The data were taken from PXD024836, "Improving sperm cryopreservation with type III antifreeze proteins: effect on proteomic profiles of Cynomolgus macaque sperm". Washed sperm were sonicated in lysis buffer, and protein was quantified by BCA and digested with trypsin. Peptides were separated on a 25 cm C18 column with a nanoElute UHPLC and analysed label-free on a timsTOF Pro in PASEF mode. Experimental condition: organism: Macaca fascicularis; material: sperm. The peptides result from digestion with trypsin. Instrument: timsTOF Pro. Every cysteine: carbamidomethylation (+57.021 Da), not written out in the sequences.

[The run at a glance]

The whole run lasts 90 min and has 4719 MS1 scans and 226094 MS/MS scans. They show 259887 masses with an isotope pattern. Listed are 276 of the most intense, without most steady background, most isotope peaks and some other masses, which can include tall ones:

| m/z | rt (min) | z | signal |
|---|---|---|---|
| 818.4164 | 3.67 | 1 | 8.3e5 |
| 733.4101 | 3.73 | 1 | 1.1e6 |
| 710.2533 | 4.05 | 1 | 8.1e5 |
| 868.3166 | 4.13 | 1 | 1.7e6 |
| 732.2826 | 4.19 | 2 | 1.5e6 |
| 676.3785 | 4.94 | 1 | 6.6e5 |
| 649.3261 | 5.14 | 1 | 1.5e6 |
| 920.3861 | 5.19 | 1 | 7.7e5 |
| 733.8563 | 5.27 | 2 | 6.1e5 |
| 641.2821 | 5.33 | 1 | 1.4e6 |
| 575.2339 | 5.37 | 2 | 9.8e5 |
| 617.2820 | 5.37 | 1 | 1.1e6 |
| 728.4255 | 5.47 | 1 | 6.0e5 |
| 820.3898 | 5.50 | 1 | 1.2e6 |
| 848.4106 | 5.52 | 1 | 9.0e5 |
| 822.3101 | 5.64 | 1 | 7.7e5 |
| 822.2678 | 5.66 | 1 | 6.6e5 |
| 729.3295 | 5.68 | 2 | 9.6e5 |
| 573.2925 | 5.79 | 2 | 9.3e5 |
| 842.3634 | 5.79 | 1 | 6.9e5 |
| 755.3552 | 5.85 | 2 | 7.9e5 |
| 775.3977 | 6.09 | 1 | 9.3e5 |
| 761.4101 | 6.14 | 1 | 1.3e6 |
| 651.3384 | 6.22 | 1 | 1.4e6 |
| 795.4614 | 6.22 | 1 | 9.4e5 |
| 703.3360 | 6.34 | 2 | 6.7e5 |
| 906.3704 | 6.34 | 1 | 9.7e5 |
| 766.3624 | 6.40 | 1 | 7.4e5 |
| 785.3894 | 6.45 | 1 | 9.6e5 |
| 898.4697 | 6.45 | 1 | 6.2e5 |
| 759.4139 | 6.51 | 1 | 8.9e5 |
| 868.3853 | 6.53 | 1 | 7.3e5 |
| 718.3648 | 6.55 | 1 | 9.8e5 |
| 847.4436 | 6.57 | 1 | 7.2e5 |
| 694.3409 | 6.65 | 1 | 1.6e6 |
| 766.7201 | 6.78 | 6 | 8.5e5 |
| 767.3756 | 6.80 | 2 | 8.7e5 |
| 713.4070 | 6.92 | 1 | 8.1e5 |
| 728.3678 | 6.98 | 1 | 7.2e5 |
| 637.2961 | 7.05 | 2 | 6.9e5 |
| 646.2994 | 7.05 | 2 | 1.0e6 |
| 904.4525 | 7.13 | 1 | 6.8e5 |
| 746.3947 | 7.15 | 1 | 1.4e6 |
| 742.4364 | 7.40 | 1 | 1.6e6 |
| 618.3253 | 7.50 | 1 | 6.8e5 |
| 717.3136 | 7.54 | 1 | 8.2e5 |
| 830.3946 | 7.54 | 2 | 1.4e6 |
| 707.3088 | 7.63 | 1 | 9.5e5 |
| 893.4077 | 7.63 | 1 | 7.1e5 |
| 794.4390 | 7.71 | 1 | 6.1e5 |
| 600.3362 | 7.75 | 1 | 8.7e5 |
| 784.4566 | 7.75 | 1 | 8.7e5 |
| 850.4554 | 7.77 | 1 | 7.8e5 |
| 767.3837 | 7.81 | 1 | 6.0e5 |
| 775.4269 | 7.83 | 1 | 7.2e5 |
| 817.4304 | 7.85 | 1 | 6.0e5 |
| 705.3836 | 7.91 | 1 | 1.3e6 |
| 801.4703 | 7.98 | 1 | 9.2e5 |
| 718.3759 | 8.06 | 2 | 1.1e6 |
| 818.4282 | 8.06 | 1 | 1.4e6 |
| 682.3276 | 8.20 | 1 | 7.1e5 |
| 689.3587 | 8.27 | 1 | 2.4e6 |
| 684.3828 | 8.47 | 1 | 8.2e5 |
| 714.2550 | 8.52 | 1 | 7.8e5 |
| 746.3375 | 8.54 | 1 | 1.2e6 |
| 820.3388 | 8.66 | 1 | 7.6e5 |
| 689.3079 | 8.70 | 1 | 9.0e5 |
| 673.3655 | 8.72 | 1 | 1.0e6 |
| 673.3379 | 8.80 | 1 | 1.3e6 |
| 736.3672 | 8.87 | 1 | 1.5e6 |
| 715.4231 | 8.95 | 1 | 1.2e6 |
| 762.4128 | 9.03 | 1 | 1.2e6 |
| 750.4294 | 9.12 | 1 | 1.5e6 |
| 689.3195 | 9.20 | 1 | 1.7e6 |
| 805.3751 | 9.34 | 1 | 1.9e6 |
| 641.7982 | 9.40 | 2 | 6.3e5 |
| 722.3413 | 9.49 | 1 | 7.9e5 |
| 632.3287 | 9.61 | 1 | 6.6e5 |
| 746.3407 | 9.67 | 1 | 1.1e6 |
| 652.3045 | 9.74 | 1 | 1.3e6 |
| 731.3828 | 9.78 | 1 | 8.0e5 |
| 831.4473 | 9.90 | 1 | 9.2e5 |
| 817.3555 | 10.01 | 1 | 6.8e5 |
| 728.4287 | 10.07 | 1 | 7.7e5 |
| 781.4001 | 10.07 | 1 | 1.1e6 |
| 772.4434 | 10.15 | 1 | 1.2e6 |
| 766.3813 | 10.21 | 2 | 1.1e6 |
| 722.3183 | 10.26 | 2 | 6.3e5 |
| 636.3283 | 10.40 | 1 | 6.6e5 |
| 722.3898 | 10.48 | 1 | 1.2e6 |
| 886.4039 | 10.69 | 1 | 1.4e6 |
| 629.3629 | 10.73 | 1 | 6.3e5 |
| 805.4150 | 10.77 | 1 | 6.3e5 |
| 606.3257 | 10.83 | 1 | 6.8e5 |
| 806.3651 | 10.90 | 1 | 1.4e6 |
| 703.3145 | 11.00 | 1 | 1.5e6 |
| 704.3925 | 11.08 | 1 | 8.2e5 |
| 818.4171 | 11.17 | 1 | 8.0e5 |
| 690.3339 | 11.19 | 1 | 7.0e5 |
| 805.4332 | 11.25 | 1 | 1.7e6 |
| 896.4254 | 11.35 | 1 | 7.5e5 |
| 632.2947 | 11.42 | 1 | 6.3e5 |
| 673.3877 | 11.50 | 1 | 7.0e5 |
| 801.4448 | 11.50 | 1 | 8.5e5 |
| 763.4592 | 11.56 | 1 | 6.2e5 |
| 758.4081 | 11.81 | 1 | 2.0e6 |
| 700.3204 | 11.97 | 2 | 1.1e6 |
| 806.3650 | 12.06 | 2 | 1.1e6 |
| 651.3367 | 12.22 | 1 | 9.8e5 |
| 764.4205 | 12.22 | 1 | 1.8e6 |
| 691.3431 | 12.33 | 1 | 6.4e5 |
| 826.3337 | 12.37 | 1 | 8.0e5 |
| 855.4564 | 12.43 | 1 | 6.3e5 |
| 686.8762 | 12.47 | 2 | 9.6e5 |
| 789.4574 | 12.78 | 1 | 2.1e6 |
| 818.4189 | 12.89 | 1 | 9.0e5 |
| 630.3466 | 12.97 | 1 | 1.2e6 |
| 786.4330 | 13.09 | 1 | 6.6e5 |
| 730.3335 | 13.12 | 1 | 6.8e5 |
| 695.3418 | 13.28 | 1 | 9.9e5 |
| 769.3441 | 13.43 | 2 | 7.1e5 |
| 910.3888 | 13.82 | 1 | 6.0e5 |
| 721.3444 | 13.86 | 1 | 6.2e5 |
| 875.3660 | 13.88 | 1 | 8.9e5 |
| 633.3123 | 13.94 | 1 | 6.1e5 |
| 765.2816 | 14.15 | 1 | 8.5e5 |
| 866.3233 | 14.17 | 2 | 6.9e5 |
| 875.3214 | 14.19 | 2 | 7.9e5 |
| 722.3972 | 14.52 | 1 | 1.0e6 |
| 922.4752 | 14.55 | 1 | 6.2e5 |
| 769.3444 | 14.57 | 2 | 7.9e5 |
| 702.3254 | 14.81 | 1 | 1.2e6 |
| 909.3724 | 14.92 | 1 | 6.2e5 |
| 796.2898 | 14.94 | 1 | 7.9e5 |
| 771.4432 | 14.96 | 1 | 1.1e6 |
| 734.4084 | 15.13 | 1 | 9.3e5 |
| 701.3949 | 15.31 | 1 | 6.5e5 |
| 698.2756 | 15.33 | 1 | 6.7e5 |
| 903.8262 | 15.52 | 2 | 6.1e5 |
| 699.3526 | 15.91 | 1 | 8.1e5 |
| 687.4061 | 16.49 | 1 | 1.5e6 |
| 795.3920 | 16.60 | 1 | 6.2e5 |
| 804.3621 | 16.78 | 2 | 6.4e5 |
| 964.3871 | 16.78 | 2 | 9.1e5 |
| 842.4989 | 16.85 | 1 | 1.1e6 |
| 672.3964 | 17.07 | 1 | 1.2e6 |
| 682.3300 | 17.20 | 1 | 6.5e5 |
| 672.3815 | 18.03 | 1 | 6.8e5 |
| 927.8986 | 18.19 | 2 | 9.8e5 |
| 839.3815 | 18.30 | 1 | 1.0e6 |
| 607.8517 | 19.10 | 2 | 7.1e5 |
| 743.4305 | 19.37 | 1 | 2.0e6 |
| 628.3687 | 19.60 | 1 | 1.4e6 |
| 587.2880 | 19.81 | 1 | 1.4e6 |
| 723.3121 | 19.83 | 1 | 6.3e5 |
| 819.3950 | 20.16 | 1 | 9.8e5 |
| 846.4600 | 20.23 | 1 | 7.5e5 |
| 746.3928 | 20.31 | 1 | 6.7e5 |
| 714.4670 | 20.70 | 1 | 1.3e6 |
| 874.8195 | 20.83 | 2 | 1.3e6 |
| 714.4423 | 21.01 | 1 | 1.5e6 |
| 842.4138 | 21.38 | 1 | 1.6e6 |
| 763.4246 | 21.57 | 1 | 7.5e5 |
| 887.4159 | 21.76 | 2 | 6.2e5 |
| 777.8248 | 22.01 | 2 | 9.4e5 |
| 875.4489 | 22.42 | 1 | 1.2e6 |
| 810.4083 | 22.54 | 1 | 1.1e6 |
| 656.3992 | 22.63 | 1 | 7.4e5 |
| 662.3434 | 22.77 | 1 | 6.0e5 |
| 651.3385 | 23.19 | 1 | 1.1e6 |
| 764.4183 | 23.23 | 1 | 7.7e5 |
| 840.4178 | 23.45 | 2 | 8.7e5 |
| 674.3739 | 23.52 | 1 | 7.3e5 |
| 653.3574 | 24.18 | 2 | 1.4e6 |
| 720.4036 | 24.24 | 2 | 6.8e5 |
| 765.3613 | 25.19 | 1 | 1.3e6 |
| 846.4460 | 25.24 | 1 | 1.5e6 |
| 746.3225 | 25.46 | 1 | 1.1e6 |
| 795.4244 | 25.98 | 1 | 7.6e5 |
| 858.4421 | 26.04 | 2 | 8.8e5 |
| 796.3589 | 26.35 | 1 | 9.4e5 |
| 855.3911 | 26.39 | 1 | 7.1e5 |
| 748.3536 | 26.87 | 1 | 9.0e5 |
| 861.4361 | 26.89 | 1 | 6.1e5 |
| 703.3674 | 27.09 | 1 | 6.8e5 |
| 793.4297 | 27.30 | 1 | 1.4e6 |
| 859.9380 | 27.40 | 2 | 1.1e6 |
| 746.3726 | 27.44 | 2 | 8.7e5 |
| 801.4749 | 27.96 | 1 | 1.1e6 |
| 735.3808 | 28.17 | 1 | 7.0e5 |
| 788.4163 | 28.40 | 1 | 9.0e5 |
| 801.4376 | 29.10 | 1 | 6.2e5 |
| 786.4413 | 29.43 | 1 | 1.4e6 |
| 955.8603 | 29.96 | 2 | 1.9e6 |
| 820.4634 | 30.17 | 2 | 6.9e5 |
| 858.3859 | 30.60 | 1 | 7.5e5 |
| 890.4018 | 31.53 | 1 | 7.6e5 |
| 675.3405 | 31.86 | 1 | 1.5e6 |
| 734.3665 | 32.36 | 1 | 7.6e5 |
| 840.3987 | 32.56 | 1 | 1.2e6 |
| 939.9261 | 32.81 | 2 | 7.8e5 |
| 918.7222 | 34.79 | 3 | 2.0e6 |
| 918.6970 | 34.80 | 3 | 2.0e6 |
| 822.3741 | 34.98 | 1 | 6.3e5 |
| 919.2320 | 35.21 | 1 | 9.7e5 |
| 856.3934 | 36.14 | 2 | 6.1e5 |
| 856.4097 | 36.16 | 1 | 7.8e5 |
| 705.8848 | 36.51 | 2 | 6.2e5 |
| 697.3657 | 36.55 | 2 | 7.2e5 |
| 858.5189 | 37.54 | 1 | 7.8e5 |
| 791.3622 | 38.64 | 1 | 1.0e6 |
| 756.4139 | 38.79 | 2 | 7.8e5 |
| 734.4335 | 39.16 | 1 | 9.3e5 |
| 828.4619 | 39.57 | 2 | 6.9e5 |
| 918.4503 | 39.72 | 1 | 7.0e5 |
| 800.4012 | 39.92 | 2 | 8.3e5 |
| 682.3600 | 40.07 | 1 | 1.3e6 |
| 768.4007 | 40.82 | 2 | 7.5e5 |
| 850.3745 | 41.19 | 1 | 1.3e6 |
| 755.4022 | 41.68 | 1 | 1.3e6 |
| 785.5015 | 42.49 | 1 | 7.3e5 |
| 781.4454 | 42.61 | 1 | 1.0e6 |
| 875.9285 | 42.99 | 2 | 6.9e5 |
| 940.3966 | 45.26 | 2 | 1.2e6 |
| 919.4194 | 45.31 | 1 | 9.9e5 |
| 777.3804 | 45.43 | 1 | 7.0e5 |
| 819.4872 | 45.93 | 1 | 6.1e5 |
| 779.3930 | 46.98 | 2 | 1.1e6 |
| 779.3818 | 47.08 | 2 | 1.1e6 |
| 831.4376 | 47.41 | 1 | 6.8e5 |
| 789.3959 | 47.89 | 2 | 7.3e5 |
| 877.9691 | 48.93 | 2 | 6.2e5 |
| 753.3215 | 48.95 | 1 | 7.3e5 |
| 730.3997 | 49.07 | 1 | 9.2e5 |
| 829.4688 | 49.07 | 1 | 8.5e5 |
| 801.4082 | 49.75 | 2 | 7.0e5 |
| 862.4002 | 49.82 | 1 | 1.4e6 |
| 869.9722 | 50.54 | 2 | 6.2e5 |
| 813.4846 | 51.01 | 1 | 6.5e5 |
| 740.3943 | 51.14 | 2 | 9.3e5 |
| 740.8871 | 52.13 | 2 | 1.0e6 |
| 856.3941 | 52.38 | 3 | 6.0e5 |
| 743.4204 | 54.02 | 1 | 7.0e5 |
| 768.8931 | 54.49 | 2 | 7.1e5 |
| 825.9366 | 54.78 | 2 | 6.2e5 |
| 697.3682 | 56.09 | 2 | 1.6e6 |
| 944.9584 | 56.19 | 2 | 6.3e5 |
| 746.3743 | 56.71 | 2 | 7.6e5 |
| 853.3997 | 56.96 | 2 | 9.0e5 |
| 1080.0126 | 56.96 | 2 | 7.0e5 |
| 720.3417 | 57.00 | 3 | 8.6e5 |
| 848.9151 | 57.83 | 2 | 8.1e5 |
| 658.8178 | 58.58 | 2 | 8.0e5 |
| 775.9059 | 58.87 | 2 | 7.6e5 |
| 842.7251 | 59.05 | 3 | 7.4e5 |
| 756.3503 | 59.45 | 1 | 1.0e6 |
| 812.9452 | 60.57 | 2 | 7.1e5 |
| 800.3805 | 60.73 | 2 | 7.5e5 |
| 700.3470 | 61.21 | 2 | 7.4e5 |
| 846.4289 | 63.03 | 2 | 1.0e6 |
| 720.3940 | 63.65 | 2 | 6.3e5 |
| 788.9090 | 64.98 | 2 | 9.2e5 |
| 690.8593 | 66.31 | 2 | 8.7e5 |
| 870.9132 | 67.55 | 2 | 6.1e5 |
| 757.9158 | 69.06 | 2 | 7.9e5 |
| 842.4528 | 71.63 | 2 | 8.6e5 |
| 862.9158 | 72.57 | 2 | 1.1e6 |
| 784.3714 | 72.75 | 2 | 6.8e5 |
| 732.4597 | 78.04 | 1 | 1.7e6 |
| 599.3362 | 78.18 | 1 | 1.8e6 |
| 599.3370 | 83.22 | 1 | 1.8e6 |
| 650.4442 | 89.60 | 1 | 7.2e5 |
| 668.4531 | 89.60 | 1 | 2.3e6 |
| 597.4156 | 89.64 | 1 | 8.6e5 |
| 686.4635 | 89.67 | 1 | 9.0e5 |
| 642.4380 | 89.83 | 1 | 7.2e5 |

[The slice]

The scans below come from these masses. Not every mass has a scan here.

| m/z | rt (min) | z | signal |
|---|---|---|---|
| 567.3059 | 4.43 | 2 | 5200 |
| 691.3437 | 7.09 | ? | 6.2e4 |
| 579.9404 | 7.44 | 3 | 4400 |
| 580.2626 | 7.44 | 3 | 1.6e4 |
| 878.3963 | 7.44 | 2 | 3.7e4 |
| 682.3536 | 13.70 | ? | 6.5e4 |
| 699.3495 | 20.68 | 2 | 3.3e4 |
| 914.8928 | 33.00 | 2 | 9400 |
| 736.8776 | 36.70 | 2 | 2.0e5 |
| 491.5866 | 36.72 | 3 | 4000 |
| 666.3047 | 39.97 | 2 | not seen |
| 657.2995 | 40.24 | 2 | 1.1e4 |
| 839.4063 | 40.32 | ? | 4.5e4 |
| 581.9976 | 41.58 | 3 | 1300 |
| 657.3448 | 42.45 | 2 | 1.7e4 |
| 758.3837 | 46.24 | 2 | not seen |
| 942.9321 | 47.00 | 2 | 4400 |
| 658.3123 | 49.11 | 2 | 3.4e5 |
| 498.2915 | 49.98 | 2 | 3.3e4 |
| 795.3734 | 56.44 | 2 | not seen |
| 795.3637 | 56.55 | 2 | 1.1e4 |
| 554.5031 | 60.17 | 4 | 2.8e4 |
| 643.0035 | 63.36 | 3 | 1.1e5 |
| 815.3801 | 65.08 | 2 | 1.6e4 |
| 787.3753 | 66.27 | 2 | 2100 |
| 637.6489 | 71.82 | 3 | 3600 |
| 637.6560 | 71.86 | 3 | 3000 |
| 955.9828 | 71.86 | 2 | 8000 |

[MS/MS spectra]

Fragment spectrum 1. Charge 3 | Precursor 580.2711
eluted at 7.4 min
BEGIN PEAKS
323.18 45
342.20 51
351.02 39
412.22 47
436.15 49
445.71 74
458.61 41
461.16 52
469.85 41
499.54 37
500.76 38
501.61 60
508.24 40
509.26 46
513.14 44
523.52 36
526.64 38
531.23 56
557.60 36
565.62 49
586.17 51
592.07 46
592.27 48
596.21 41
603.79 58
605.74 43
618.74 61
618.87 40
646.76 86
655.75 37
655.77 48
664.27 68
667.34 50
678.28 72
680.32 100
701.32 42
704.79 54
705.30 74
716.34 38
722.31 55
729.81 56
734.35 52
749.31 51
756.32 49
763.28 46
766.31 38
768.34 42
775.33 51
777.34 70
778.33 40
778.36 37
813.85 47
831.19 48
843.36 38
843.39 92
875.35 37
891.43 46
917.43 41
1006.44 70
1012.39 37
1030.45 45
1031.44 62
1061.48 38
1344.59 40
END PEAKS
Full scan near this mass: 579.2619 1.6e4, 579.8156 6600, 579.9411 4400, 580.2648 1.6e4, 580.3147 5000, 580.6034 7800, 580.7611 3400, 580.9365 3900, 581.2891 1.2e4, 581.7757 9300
Peak labels: 655.77 = b11-NH3(2+); 680.32 = y6; 716.34 = b7-NH3; 768.34 = b13(2+); 843.39 = y7; 1006.44 = y8
Candidate: ALLNN(-nh3)SHYYHMAHGK
Assignment confidence: 0.25
Alternative assignments: ALLN(-nh3)NSHYYHMAHGK 0.10

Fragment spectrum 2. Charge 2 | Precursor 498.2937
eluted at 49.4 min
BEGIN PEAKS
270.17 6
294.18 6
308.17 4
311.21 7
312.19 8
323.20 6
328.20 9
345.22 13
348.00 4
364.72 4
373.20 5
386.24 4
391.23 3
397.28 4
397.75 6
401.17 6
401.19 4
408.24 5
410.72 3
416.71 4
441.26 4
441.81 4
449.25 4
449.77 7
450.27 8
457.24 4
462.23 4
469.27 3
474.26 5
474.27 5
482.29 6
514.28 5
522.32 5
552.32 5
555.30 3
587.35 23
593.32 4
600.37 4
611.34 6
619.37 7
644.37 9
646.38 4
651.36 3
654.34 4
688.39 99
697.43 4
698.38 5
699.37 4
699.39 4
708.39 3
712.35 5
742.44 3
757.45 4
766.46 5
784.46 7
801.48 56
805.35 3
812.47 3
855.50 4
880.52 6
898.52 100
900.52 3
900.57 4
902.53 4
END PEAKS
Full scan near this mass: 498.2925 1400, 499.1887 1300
Peak labels: 294.18 = y5(2+); 312.19 = int(PLT); 328.20 = y3-NH3; 345.22 = y3; 391.23 = b4-H2O; 441.26 = y8-NH3(2+); 449.77 = y8(2+); 457.24 = y4-NH3; 474.27 = y4; 522.32 = b5; 587.35 = y5; 651.36 = b6; 688.39 = y6; 708.39 = b7; 784.46 = y7-NH3; 801.48 = y7; 880.52 = y8-H2O; 898.52 = y8
Candidate: PPLTLEGIR
Assignment confidence: 0.99
Alternative assignments: none close

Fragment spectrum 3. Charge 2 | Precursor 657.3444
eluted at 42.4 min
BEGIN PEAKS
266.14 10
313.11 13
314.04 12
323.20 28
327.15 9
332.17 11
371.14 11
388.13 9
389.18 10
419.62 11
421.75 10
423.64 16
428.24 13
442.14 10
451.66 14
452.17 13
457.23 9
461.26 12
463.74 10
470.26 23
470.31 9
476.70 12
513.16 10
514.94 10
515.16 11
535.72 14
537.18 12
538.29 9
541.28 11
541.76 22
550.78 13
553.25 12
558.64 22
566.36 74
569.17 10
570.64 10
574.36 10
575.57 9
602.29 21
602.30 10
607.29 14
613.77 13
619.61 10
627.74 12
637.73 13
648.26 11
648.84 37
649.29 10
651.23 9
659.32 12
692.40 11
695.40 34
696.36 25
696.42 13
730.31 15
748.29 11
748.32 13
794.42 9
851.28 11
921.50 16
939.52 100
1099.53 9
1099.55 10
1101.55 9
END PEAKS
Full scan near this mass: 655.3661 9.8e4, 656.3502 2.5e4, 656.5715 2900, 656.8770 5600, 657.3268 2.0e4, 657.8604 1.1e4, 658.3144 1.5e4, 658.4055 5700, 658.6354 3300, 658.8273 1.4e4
Peak labels: 421.75 = y7(2+); 461.26 = y8-H2O(2+); 470.26 = y8(2+); 541.28 = y9-H2O(2+); 541.76 = y9-NH3(2+); 566.36 = y5; 648.84 = prec-NH3(2+); 695.40 = y6; 696.36 = int(PFEPPK); 730.31 = b6-H2O; 748.32 = b6; 921.50 = y8-H2O; 939.52 = y8; 1099.55 = y9
Candidate: LTCPFEPPKPK
Assignment confidence: 0.99
Alternative assignments: none close

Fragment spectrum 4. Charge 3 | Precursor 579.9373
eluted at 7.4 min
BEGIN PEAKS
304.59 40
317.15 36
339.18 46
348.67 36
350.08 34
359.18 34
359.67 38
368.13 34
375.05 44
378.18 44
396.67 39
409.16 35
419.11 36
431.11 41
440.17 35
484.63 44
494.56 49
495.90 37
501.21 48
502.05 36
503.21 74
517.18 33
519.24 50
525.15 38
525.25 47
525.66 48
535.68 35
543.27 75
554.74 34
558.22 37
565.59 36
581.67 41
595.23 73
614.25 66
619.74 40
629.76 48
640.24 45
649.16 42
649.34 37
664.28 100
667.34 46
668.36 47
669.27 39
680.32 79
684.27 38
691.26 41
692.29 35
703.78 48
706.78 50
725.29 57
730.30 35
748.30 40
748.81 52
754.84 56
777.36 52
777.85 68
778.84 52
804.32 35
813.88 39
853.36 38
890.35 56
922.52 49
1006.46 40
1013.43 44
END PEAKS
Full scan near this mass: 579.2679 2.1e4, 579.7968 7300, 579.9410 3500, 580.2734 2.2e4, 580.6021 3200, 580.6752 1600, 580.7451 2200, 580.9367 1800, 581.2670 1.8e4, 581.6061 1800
Peak labels: 543.27 = y5; 680.32 = y6; 777.36 = y13(2+); 1006.46 = y8
Candidate: ALLNNS(-h2o)HYYHMAHGK
Assignment confidence: 0.35
Alternative assignments: none close

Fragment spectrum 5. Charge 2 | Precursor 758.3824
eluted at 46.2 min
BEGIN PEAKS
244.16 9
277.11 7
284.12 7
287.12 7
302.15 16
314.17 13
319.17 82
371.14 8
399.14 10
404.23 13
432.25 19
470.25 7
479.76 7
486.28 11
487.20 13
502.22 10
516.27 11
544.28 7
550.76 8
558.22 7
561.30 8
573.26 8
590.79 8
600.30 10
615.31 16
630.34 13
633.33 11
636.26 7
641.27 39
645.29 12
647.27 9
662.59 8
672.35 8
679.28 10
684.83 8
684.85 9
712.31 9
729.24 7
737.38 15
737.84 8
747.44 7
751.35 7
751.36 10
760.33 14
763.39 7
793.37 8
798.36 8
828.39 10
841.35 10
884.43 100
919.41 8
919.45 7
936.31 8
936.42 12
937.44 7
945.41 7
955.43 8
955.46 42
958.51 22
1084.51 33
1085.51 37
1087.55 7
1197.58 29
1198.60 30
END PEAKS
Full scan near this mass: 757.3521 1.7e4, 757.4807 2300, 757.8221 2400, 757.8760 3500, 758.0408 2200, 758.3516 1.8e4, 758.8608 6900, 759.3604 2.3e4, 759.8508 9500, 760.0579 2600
Peak labels: 244.16 = y2; 284.12 = int(APD); 302.15 = b2-NH3; 314.17 = int(LEA); 319.17 = b2; 432.25 = b3; 486.28 = y4; 544.28 = b4-NH3; 561.30 = b4; 590.79 = y11-NH3(2+); 615.31 = b5-NH3; 641.27 = int(PDADEL); 672.35 = y6; 684.85 = y12(2+); 884.43 = y8; 937.44 = y9-H2O; 955.46 = y9; 1084.51 = y10; 1085.51 = y10 iso1; 1197.58 = y11; 1198.60 = y11 iso1
Candidate: FK(carb)LEAPDADELPK
Assignment confidence: 0.90
Alternative assignments: none close

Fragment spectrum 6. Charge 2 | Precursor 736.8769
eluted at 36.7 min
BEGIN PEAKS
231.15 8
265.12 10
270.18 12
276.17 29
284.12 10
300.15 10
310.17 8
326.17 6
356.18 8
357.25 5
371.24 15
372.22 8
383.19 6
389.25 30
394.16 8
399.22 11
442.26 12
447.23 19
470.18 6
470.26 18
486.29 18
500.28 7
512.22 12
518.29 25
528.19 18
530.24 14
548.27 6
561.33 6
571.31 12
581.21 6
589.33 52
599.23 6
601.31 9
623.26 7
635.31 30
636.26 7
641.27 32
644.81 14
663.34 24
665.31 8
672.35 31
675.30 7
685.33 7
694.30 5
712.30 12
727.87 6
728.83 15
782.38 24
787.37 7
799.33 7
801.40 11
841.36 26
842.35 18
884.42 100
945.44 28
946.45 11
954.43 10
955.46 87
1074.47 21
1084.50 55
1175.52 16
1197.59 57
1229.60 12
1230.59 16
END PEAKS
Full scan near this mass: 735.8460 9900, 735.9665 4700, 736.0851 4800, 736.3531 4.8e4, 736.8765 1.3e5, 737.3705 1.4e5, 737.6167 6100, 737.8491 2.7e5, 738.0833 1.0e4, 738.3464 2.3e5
Compared with scan 5, the neutral mass is about 43.01 Da lighter. Shared peaks include that scan's y4, y6, y8, y9, y10 and y11. Moved by the same mass, divided by the ion's charge: scan 5's b2 to 276.17, b3 to 389.25, b4 to 518.29, y12(2+) to 663.34.
Peak labels: 276.17 = b2; 284.12 = int(APD); 357.25 = y3; 371.24 = b3-H2O; 389.25 = b3; 442.26 = int(KLEA); 486.29 = y4; 500.28 = b4-H2O; 518.29 = b4; 528.19 = int(PDADE); 561.33 = a5; 571.31 = b5-H2O; 589.33 = b5; 601.31 = y5; 641.27 = int(PDADEL); 663.34 = y12(2+); 672.35 = y6; 727.87 = prec-H2O(2+); 787.37 = y7; 801.40 = b7; 884.42 = y8; 955.46 = y9; 1084.50 = y10; 1197.59 = y11; 1229.60 = b11
Candidate: FKLEAPDADELPK
Assignment confidence: 0.99
Alternative assignments: none close
Probable co-eluting peptide: ADLTEYFSTHYK (2+), giving 300.15 = b3; 310.17 = y2; 447.23 = y3; 530.24 = b5; 635.31 = y5; 782.38 = y6; 945.44 = y7; 1074.47 = y8; 1175.52 = y9

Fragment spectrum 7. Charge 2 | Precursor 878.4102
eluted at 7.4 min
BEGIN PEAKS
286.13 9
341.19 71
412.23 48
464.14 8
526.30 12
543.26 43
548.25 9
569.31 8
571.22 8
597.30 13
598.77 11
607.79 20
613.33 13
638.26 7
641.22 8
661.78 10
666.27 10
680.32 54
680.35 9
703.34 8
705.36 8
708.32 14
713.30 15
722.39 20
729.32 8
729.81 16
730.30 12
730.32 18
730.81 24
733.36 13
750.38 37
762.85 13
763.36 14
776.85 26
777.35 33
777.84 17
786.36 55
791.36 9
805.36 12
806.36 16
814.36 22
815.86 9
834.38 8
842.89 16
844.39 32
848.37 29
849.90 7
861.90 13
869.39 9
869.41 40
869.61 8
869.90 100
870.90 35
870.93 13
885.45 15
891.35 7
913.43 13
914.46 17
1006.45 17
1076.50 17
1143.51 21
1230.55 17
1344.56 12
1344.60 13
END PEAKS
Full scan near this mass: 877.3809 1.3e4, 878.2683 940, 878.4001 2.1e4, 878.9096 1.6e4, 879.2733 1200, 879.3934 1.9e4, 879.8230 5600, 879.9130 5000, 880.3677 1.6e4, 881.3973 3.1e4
Peak labels: 341.19 = y3; 412.23 = y4; 526.30 = b5; 543.26 = y5; 598.77 = b10-NH3(2+); 613.33 = b6; 680.32 = y6; 708.32 = b12(2+); 722.39 = a7; 729.81 = y12(2+); 730.32 = y12(2+) iso1; 730.81 = y12(2+) iso2; 733.36 = b7-NH3; 750.38 = b7; 776.85 = b13(2+); 777.35 = y13-H2O(2+); 777.84 = y13-NH3(2+); 786.36 = y13(2+); 805.36 = b14(2+); 834.38 = y14-NH3(2+); 842.89 = y14(2+); 869.41 = prec-H2O(2+); 869.90 = prec-NH3(2+); 885.45 = a8; 913.43 = b8; 1006.45 = y8; 1076.50 = b9; 1143.51 = y9; 1230.55 = y10; 1344.56 = y11; 1344.60 = b11
Candidate: ALLNNSHYYHMAHGK
Assignment confidence: 0.99
Alternative assignments: none close

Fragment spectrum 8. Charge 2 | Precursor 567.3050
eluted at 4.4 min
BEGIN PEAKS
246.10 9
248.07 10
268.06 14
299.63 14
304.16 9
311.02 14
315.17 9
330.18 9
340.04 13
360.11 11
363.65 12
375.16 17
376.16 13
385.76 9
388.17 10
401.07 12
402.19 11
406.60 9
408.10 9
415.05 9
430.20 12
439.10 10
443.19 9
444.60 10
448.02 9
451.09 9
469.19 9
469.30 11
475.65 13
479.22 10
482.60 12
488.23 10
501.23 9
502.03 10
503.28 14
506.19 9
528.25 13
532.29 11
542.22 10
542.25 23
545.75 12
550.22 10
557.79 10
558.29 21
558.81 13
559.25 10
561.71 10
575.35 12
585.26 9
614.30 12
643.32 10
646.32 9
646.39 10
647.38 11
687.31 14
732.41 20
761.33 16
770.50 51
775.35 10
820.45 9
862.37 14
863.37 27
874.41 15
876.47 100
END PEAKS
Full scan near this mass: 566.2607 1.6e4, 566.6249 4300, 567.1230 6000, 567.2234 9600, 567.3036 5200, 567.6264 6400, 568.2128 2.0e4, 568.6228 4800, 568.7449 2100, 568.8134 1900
Peak labels: 246.10 = int(SSA); 315.17 = b3; 388.17 = b8(2+); 402.19 = b4; 542.25 = b6-H2O; 558.29 = prec-H2O(2+); 732.41 = y7; 775.35 = b8; 874.41 = b9; 876.47 = y9
Candidate: EKGSSASQVLK
Assignment confidence: 0.99
Alternative assignments: none close

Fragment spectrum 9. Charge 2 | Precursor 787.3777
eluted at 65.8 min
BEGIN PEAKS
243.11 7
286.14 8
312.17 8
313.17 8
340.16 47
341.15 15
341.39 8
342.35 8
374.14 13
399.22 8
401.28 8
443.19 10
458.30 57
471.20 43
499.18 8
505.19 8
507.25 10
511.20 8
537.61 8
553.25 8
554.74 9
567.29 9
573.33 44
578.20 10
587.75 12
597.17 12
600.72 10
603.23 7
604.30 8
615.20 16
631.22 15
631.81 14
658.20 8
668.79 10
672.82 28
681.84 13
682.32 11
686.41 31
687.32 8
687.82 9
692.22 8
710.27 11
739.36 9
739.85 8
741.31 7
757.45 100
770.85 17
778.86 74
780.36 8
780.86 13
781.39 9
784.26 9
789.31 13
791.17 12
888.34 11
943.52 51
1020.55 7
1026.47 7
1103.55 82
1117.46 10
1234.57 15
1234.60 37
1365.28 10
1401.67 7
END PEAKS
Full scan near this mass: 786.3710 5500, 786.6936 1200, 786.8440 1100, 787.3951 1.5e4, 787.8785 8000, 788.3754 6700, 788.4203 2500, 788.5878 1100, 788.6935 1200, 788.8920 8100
Peak labels: 243.11 = int(NQ); 312.17 = a3; 340.16 = b3; 374.14 = int(NQM); 401.28 = y3; 458.30 = y4; 471.20 = b4; 573.33 = y5; 603.23 = a5; 631.22 = b5; 672.82 = y11-H2O(2+); 681.84 = y11(2+); 686.41 = y6; 757.45 = y7; 778.86 = prec-NH3(2+); 888.34 = b7; 943.52 = y8; 1103.55 = y9; 1234.60 = y10
Candidate: PNQMCWALDGLLR
Assignment confidence: 0.99
Alternative assignments: none close

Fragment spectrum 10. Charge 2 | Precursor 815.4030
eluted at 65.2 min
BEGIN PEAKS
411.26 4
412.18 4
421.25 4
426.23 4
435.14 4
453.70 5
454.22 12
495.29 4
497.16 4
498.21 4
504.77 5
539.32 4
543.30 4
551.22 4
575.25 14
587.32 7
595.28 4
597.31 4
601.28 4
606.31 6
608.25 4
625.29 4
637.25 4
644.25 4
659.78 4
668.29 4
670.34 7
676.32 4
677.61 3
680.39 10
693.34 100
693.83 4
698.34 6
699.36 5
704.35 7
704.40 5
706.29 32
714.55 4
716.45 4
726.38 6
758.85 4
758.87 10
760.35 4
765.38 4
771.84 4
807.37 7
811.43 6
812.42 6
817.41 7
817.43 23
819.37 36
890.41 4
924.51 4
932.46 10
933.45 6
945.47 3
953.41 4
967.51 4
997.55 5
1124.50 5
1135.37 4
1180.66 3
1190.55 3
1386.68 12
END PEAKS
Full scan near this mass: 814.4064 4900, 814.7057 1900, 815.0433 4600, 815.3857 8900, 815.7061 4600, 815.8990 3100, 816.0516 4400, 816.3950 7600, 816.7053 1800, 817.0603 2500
Peak labels: 551.22 = int(MYQQ); 575.25 = y4; 595.28 = y9(2+); 680.39 = int(PVEQLL); 693.34 = y11(2+); 698.34 = b6; 706.29 = y5; 758.87 = y12(2+); 811.43 = b7; 819.37 = y6; 924.51 = b8; 932.46 = y7
Candidate: LMPVEQLLMYQQH
Assignment confidence: 0.99
Alternative assignments: none close

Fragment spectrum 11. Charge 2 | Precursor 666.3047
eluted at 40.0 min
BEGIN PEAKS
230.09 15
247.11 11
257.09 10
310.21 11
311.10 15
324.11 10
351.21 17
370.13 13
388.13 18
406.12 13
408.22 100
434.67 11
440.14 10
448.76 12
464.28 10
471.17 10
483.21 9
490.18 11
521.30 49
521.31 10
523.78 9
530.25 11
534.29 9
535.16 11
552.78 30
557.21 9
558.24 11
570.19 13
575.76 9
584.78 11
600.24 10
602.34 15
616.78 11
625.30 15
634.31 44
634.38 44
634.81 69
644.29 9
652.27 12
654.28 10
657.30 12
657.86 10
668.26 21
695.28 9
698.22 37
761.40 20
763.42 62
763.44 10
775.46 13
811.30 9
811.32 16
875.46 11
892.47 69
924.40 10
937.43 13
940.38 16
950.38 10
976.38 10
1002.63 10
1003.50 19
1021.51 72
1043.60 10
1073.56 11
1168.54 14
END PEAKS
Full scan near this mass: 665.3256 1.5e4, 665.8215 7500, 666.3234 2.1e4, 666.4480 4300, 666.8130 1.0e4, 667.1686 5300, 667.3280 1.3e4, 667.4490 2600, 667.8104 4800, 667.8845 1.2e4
Peak labels: 247.11 = b2-CH4SO; 311.10 = b2; 351.21 = y3; 408.22 = y4; 440.14 = b3; 521.31 = y5; 535.16 = int(M(ox)EEE); 552.78 = y10-CH4SO(2+); 575.76 = y10-H2O(2+); 584.78 = y10(2+); 634.31 = prec-CH4SO(2+); 634.38 = y6; 657.30 = prec-H2O(2+); 698.22 = b5; 763.44 = y7; 811.32 = b6; 875.46 = y8-NH3; 892.47 = y8; 924.40 = b7; 1003.50 = y9-H2O; 1021.51 = y9; 1168.54 = y10
Candidate: YM(ox)EEEILGFGK
Assignment confidence: 0.99
Alternative assignments: none close

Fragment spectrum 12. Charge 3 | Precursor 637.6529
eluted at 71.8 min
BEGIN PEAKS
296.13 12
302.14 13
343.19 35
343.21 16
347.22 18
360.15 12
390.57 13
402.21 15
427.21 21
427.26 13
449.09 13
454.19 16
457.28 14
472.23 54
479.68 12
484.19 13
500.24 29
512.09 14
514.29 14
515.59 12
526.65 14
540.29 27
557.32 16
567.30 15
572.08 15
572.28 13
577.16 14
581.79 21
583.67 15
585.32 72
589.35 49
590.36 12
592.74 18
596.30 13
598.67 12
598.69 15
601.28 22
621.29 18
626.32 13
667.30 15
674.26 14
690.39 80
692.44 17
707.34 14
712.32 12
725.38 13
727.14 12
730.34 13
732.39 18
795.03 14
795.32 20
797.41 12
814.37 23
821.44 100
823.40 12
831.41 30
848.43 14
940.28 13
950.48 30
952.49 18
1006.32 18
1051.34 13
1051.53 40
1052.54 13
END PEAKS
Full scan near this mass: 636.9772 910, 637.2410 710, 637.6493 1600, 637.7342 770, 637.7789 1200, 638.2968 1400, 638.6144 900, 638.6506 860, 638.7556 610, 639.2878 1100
Peak labels: 343.19 = b3; 402.21 = y7-H2O(2+); 472.23 = b4; 557.32 = a5; 567.30 = b5-H2O; 581.79 = y10-NH3(2+); 585.32 = b5; 589.35 = y5; 690.39 = y6; 732.39 = b6; 821.44 = y7; 950.48 = y8; 1051.53 = y9
Candidate: TLQEIFQTEMTIESIK
Assignment confidence: 0.99
Alternative assignments: none close

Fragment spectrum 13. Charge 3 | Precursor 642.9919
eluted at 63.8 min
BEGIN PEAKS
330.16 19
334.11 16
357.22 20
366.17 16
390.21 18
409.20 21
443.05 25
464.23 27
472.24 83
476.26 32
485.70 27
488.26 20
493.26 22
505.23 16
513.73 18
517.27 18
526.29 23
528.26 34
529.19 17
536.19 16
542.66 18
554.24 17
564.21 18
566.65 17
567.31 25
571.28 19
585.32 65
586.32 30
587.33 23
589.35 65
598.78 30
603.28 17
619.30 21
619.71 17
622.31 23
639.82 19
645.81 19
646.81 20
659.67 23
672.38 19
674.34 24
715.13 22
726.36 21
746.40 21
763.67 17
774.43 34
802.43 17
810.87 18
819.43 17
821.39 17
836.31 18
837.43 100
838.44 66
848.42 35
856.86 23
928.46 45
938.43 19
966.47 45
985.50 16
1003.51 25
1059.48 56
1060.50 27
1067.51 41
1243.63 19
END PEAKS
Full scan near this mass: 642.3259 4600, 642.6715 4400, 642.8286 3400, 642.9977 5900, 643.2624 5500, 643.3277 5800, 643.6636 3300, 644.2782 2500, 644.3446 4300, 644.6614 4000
Relative to scan 12, this peptide measures about 16.02 Da heavier. Shared peaks include scan 12's b4, b5 and y5.
Peak labels: 330.16 = int(IES); 472.24 = b4; 476.26 = y4; 567.31 = b5-H2O; 585.32 = b5; 589.35 = y5; 672.38 = y6-H2O; 819.43 = y7-H2O; 837.43 = y7; 848.42 = y14-NH3(2+); 966.47 = y8; 1067.51 = y9
Candidate: TLQEIFQTEM(ox)TIESIK
Assignment confidence: 0.90
Alternative assignments: none close

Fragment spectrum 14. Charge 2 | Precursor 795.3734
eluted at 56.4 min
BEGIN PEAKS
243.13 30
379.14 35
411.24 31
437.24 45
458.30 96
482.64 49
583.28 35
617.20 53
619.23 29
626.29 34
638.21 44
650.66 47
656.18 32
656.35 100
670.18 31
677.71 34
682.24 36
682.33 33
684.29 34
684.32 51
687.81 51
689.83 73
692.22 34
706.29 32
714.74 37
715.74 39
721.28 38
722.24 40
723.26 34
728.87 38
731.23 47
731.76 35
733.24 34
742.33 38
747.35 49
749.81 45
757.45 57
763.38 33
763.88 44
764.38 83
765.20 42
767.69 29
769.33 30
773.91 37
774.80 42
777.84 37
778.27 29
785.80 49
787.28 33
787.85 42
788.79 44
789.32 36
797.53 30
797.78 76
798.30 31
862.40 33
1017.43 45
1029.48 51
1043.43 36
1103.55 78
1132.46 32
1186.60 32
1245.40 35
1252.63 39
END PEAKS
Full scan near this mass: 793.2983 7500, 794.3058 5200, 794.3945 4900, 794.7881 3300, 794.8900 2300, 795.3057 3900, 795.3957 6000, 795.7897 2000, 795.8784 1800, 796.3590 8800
Peak labels: 458.30 = y4; 689.83 = y11(2+); 757.45 = y7; 763.38 = prec-CH4SO(2+); 763.88 = prec-CH4SO(2+) iso1; 1017.43 = b8; 1103.55 = y9; 1132.46 = b9; 1186.60 = y10-CH4SO
Candidate: PNQM(ox)CWALDGLLR
Assignment confidence: 0.40
Alternative assignments: none close

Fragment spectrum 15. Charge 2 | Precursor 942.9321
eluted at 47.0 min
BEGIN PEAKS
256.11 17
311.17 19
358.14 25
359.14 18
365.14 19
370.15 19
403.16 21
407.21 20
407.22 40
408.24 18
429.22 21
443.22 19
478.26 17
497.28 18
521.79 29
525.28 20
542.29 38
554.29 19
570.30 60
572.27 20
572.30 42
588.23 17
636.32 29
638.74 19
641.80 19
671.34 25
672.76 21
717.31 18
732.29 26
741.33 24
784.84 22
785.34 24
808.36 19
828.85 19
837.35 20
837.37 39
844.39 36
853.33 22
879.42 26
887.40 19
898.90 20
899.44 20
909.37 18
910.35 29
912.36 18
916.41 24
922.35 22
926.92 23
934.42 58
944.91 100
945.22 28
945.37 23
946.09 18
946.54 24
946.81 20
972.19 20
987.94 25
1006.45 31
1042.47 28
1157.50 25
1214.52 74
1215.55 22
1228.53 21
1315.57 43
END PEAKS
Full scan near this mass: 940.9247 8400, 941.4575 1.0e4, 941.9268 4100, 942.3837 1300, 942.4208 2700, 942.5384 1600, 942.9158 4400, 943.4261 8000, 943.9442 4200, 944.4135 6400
Peak labels: 358.14 = int(GNW); 407.22 = y3; 478.26 = y4; 570.30 = b5; 636.32 = y6; 671.34 = b6; 808.36 = y14(2+); 879.42 = y8; 934.42 = prec-NH3(2+); 1006.45 = b9; 1042.47 = y9; 1157.50 = y10; 1214.52 = y11; 1315.57 = y12
Candidate: LVGNWTGDYQDGTAPYK
Assignment confidence: 0.99
Alternative assignments: none close

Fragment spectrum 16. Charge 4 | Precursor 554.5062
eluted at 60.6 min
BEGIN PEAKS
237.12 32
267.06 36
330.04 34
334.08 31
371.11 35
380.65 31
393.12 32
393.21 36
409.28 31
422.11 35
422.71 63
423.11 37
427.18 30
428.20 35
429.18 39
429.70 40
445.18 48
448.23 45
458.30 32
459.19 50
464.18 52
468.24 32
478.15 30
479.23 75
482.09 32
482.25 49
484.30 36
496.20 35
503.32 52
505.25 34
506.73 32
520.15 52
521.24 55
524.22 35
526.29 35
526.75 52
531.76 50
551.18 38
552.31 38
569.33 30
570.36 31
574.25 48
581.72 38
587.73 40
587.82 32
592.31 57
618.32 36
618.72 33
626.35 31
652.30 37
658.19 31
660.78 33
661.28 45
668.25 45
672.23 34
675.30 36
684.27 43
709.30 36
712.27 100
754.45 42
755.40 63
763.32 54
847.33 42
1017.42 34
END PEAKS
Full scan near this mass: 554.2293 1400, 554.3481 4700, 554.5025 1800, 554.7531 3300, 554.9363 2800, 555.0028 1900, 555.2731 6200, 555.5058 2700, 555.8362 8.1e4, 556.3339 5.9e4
Peak labels: no ion series assigned
Candidate: unknown

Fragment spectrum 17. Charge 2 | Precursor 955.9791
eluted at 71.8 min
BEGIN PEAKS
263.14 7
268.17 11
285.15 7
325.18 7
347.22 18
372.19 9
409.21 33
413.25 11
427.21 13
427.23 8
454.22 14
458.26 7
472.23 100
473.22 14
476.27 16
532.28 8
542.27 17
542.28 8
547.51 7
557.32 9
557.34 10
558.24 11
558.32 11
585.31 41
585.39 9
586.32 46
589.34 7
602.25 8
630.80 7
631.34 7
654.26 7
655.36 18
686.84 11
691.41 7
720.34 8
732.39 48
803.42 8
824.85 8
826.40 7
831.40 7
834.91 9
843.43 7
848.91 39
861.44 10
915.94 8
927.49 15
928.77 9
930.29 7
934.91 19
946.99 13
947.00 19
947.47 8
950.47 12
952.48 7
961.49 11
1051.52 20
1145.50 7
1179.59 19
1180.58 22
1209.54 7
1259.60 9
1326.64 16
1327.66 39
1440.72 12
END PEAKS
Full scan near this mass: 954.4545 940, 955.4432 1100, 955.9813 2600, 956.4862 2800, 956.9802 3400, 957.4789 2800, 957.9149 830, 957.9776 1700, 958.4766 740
The same neutral mass as scan 12, at another charge and at about the same time. Recurring here: that scan's b4, b5, b6, y5, y8 and y9.
Peak labels: 325.18 = b3-H2O; 347.22 = y3; 454.22 = b4-H2O; 472.23 = b4; 476.27 = y4; 557.32 = a5; 585.31 = b5; 589.34 = y5; 732.39 = b6; 803.42 = y7-H2O; 848.91 = y14(2+); 946.99 = prec-H2O(2+); 947.47 = prec-NH3(2+); 950.47 = y8; 961.49 = b8; 1051.52 = y9; 1179.59 = y10; 1326.64 = y11
Candidate: TLQEIFQTEMTIESIK
Assignment confidence: 0.99
Alternative assignments: none close

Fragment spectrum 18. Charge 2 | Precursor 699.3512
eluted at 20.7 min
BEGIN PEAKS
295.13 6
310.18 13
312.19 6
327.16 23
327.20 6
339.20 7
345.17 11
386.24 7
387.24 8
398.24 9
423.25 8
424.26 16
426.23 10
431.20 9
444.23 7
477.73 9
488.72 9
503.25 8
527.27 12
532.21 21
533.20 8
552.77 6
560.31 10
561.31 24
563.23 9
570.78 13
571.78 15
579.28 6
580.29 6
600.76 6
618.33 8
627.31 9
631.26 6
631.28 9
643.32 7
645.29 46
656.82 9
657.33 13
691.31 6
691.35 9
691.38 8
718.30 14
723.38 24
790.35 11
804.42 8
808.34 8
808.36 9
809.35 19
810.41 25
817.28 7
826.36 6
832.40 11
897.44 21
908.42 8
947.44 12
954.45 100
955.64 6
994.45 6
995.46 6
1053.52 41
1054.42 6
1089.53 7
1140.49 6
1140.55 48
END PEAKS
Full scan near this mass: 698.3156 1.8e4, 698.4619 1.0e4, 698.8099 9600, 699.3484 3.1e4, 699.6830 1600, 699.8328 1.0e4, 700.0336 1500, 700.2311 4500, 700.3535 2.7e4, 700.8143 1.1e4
Peak labels: 310.18 = y2; 327.16 = b4-H2O; 345.17 = b4; 423.25 = y3; 426.23 = b5-H2O; 444.23 = b5; 477.73 = y8(2+); 527.27 = y9(2+); 560.31 = y4; 570.78 = y10(2+); 618.33 = y11-H2O(2+); 627.31 = y11(2+); 657.33 = b8-H2O; 723.38 = y5; 810.41 = y6; 897.44 = y7; 954.45 = y8; 1053.52 = y9; 1140.55 = y10
Candidate: SGISVGSSYHIYK
Assignment confidence: 0.99
Alternative assignments: none close

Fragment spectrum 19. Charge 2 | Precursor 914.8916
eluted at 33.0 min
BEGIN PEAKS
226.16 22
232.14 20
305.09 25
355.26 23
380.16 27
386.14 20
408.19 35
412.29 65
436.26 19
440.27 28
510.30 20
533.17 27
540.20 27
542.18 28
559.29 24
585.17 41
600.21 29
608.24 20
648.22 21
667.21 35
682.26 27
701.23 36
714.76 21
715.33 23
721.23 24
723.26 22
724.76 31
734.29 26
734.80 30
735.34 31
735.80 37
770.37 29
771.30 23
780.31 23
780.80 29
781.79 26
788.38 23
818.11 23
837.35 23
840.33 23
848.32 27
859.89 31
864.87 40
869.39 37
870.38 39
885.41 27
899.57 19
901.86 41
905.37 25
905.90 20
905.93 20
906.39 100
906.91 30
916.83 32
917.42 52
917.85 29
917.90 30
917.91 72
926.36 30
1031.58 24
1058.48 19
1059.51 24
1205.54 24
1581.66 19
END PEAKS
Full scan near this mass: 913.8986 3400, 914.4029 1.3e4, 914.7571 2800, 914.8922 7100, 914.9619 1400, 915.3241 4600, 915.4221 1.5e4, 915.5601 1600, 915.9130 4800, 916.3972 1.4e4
Peak labels: no ion series assigned
Candidate: no peptide assigned

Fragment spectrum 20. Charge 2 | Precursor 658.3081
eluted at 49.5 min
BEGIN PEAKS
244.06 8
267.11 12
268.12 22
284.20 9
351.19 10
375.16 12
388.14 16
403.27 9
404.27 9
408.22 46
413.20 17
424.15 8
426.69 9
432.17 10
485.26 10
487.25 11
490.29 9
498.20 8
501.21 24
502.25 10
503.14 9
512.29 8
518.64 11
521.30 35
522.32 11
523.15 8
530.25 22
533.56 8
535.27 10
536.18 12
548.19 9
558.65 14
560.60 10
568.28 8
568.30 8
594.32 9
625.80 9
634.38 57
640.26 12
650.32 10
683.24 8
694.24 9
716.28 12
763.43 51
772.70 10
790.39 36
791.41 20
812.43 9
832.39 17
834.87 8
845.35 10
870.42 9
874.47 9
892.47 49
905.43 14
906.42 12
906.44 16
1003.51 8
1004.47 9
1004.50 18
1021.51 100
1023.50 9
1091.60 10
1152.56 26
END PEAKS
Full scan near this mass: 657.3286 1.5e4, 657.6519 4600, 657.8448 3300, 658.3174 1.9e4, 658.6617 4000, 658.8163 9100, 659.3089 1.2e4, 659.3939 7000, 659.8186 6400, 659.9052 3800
Compared with scan 11, the neutral mass is about 15.99 Da lighter. Shared peaks include scan 11's y4, y6, y7, y8 and y9. Shifted by that mass: scan 11's b3 to 424.15, y10 to 1152.56.
Peak labels: 267.11 = a2; 284.20 = int(ILG); 351.19 = y3; 408.22 = y4; 424.15 = b3; 485.26 = int(EEIL); 502.25 = y9-H2O(2+); 521.30 = y5; 634.38 = y6; 763.43 = y7; 874.47 = y8-H2O; 892.47 = y8; 1003.51 = y9-H2O; 1004.47 = y9-NH3; 1021.51 = y9; 1152.56 = y10
Candidate: YMEEEILGFGK
Assignment confidence: 0.99
Alternative assignments: none close

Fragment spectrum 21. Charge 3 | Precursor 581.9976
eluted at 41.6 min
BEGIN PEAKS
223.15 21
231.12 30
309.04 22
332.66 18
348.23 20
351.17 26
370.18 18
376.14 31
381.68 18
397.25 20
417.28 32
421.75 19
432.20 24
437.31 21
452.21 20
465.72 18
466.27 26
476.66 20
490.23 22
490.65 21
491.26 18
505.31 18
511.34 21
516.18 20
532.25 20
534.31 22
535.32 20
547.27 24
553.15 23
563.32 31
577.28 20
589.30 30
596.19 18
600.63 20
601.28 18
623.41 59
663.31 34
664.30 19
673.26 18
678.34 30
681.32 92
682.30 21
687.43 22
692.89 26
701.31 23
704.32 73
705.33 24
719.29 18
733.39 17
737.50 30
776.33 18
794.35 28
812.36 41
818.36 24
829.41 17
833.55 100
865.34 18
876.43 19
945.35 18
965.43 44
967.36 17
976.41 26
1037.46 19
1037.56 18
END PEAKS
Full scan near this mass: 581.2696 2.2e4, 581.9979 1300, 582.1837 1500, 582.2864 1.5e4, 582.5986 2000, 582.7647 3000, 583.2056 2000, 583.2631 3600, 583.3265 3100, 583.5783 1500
Peak labels: 397.25 = y3; 417.28 = y7(2+); 623.41 = y5; 663.31 = b6-H2O; 681.32 = b6; 794.35 = b7-H2O; 812.36 = b7; 833.55 = y7
Candidate: TQVHQSMVPLLLHLK
Assignment confidence: 0.90
Alternative assignments: none close

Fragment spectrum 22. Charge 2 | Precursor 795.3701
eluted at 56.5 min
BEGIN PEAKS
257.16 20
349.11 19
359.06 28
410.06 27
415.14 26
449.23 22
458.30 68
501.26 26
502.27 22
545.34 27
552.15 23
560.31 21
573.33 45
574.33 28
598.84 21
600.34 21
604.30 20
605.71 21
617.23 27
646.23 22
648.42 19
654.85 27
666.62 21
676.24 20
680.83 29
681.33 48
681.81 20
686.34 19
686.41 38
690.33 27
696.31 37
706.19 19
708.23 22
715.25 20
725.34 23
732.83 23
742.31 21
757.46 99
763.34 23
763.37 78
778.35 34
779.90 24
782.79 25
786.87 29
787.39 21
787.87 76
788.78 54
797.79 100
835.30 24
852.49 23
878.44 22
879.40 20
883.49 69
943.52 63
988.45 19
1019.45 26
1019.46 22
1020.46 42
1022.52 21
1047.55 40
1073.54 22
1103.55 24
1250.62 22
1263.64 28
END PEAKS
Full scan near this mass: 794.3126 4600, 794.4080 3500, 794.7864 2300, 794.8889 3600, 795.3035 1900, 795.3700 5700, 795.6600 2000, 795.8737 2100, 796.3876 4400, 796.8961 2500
Against scan 9, the neutral mass is about 15.98 Da heavier. The peaks in common include that scan's y4, y5, y6, y7, y8 and y9.
Peak labels: 458.30 = y4; 573.33 = y5; 680.83 = y11-H2O(2+); 681.33 = y11-NH3(2+); 686.41 = y6; 757.46 = y7; 763.37 = prec-CH4SO(2+); 786.87 = prec-NH3(2+); 943.52 = y8; 1103.55 = y9; 1250.62 = y10
Candidate: PNQM(ox)CWALDGLLR
Assignment confidence: 0.99
Alternative assignments: none close

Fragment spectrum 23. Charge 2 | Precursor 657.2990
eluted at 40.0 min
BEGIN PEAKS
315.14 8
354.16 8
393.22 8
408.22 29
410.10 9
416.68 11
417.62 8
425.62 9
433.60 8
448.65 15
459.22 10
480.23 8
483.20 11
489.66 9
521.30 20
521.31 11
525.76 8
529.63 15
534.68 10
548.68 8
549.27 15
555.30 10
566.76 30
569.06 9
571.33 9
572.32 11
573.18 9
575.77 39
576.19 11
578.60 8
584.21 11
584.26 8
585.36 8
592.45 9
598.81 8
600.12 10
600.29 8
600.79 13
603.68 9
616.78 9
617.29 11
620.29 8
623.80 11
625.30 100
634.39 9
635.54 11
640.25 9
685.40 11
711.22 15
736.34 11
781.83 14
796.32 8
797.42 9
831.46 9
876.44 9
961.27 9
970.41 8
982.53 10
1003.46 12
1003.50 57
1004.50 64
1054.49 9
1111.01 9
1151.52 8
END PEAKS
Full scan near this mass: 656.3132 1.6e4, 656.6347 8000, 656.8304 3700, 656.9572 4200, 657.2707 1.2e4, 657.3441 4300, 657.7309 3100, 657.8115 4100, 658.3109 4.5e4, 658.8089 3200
Peak labels: 408.22 = y4; 521.31 = y5; 566.76 = y10-H2O(2+); 575.77 = y10(2+); 625.30 = prec-CH4SO(2+); 634.39 = y6; 1003.50 = y9; 1004.50 = y9 iso1
Candidate: YM(ox)EEE(-h2o)ILGFGK
Assignment confidence: 0.30
Alternative assignments: YM(ox)E(-h2o)EEILGFGK 0.30; YM(ox)EE(-h2o)EILGFGK 0.30

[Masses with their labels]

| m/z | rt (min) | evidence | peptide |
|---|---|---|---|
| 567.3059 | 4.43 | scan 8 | EKGSSASQVLK |
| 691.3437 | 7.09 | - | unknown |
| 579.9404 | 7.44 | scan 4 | ALLNNS(-h2o)HYYHMAHGK (only a guess) |
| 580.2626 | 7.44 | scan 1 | ALLNN(-nh3)SHYYHMAHGK (only a guess) |
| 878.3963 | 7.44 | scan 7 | ALLNNSHYYHMAHGK |
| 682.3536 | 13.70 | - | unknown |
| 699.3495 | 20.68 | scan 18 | SGISVGSSYHIYK |
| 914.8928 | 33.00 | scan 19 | unknown |
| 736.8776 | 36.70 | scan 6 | FKLEAPDADELPK |
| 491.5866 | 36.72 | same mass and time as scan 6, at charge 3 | FKLEAPDADELPK |
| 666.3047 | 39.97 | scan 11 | YM(ox)EEEILGFGK |
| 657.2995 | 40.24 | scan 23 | YM(ox)EEE(-h2o)ILGFGK (site uncertain) |
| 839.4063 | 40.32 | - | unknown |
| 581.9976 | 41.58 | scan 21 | TQVHQSMVPLLLHLK |
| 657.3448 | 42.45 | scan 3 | LTCPFEPPKPK |
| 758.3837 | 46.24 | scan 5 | FK(carb)LEAPDADELPK |
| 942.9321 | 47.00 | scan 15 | LVGNWTGDYQDGTAPYK |
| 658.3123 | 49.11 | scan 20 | YMEEEILGFGK |
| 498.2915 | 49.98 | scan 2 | PPLTLEGIR |
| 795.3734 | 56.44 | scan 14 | PNQM(ox)CWALDGLLR (only a guess) |
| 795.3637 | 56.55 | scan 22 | PNQM(ox)CWALDGLLR |
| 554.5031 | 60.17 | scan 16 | unknown |
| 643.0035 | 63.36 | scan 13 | TLQEIFQTEM(ox)TIESIK |
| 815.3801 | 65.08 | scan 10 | LMPVEQLLMYQQH |
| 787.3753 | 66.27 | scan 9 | PNQMCWALDGLLR |
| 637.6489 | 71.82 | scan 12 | TLQEIFQTEMTIESIK |
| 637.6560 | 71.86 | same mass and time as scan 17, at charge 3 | TLQEIFQTEMTIESIK |
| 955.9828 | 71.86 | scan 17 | TLQEIFQTEMTIESIK |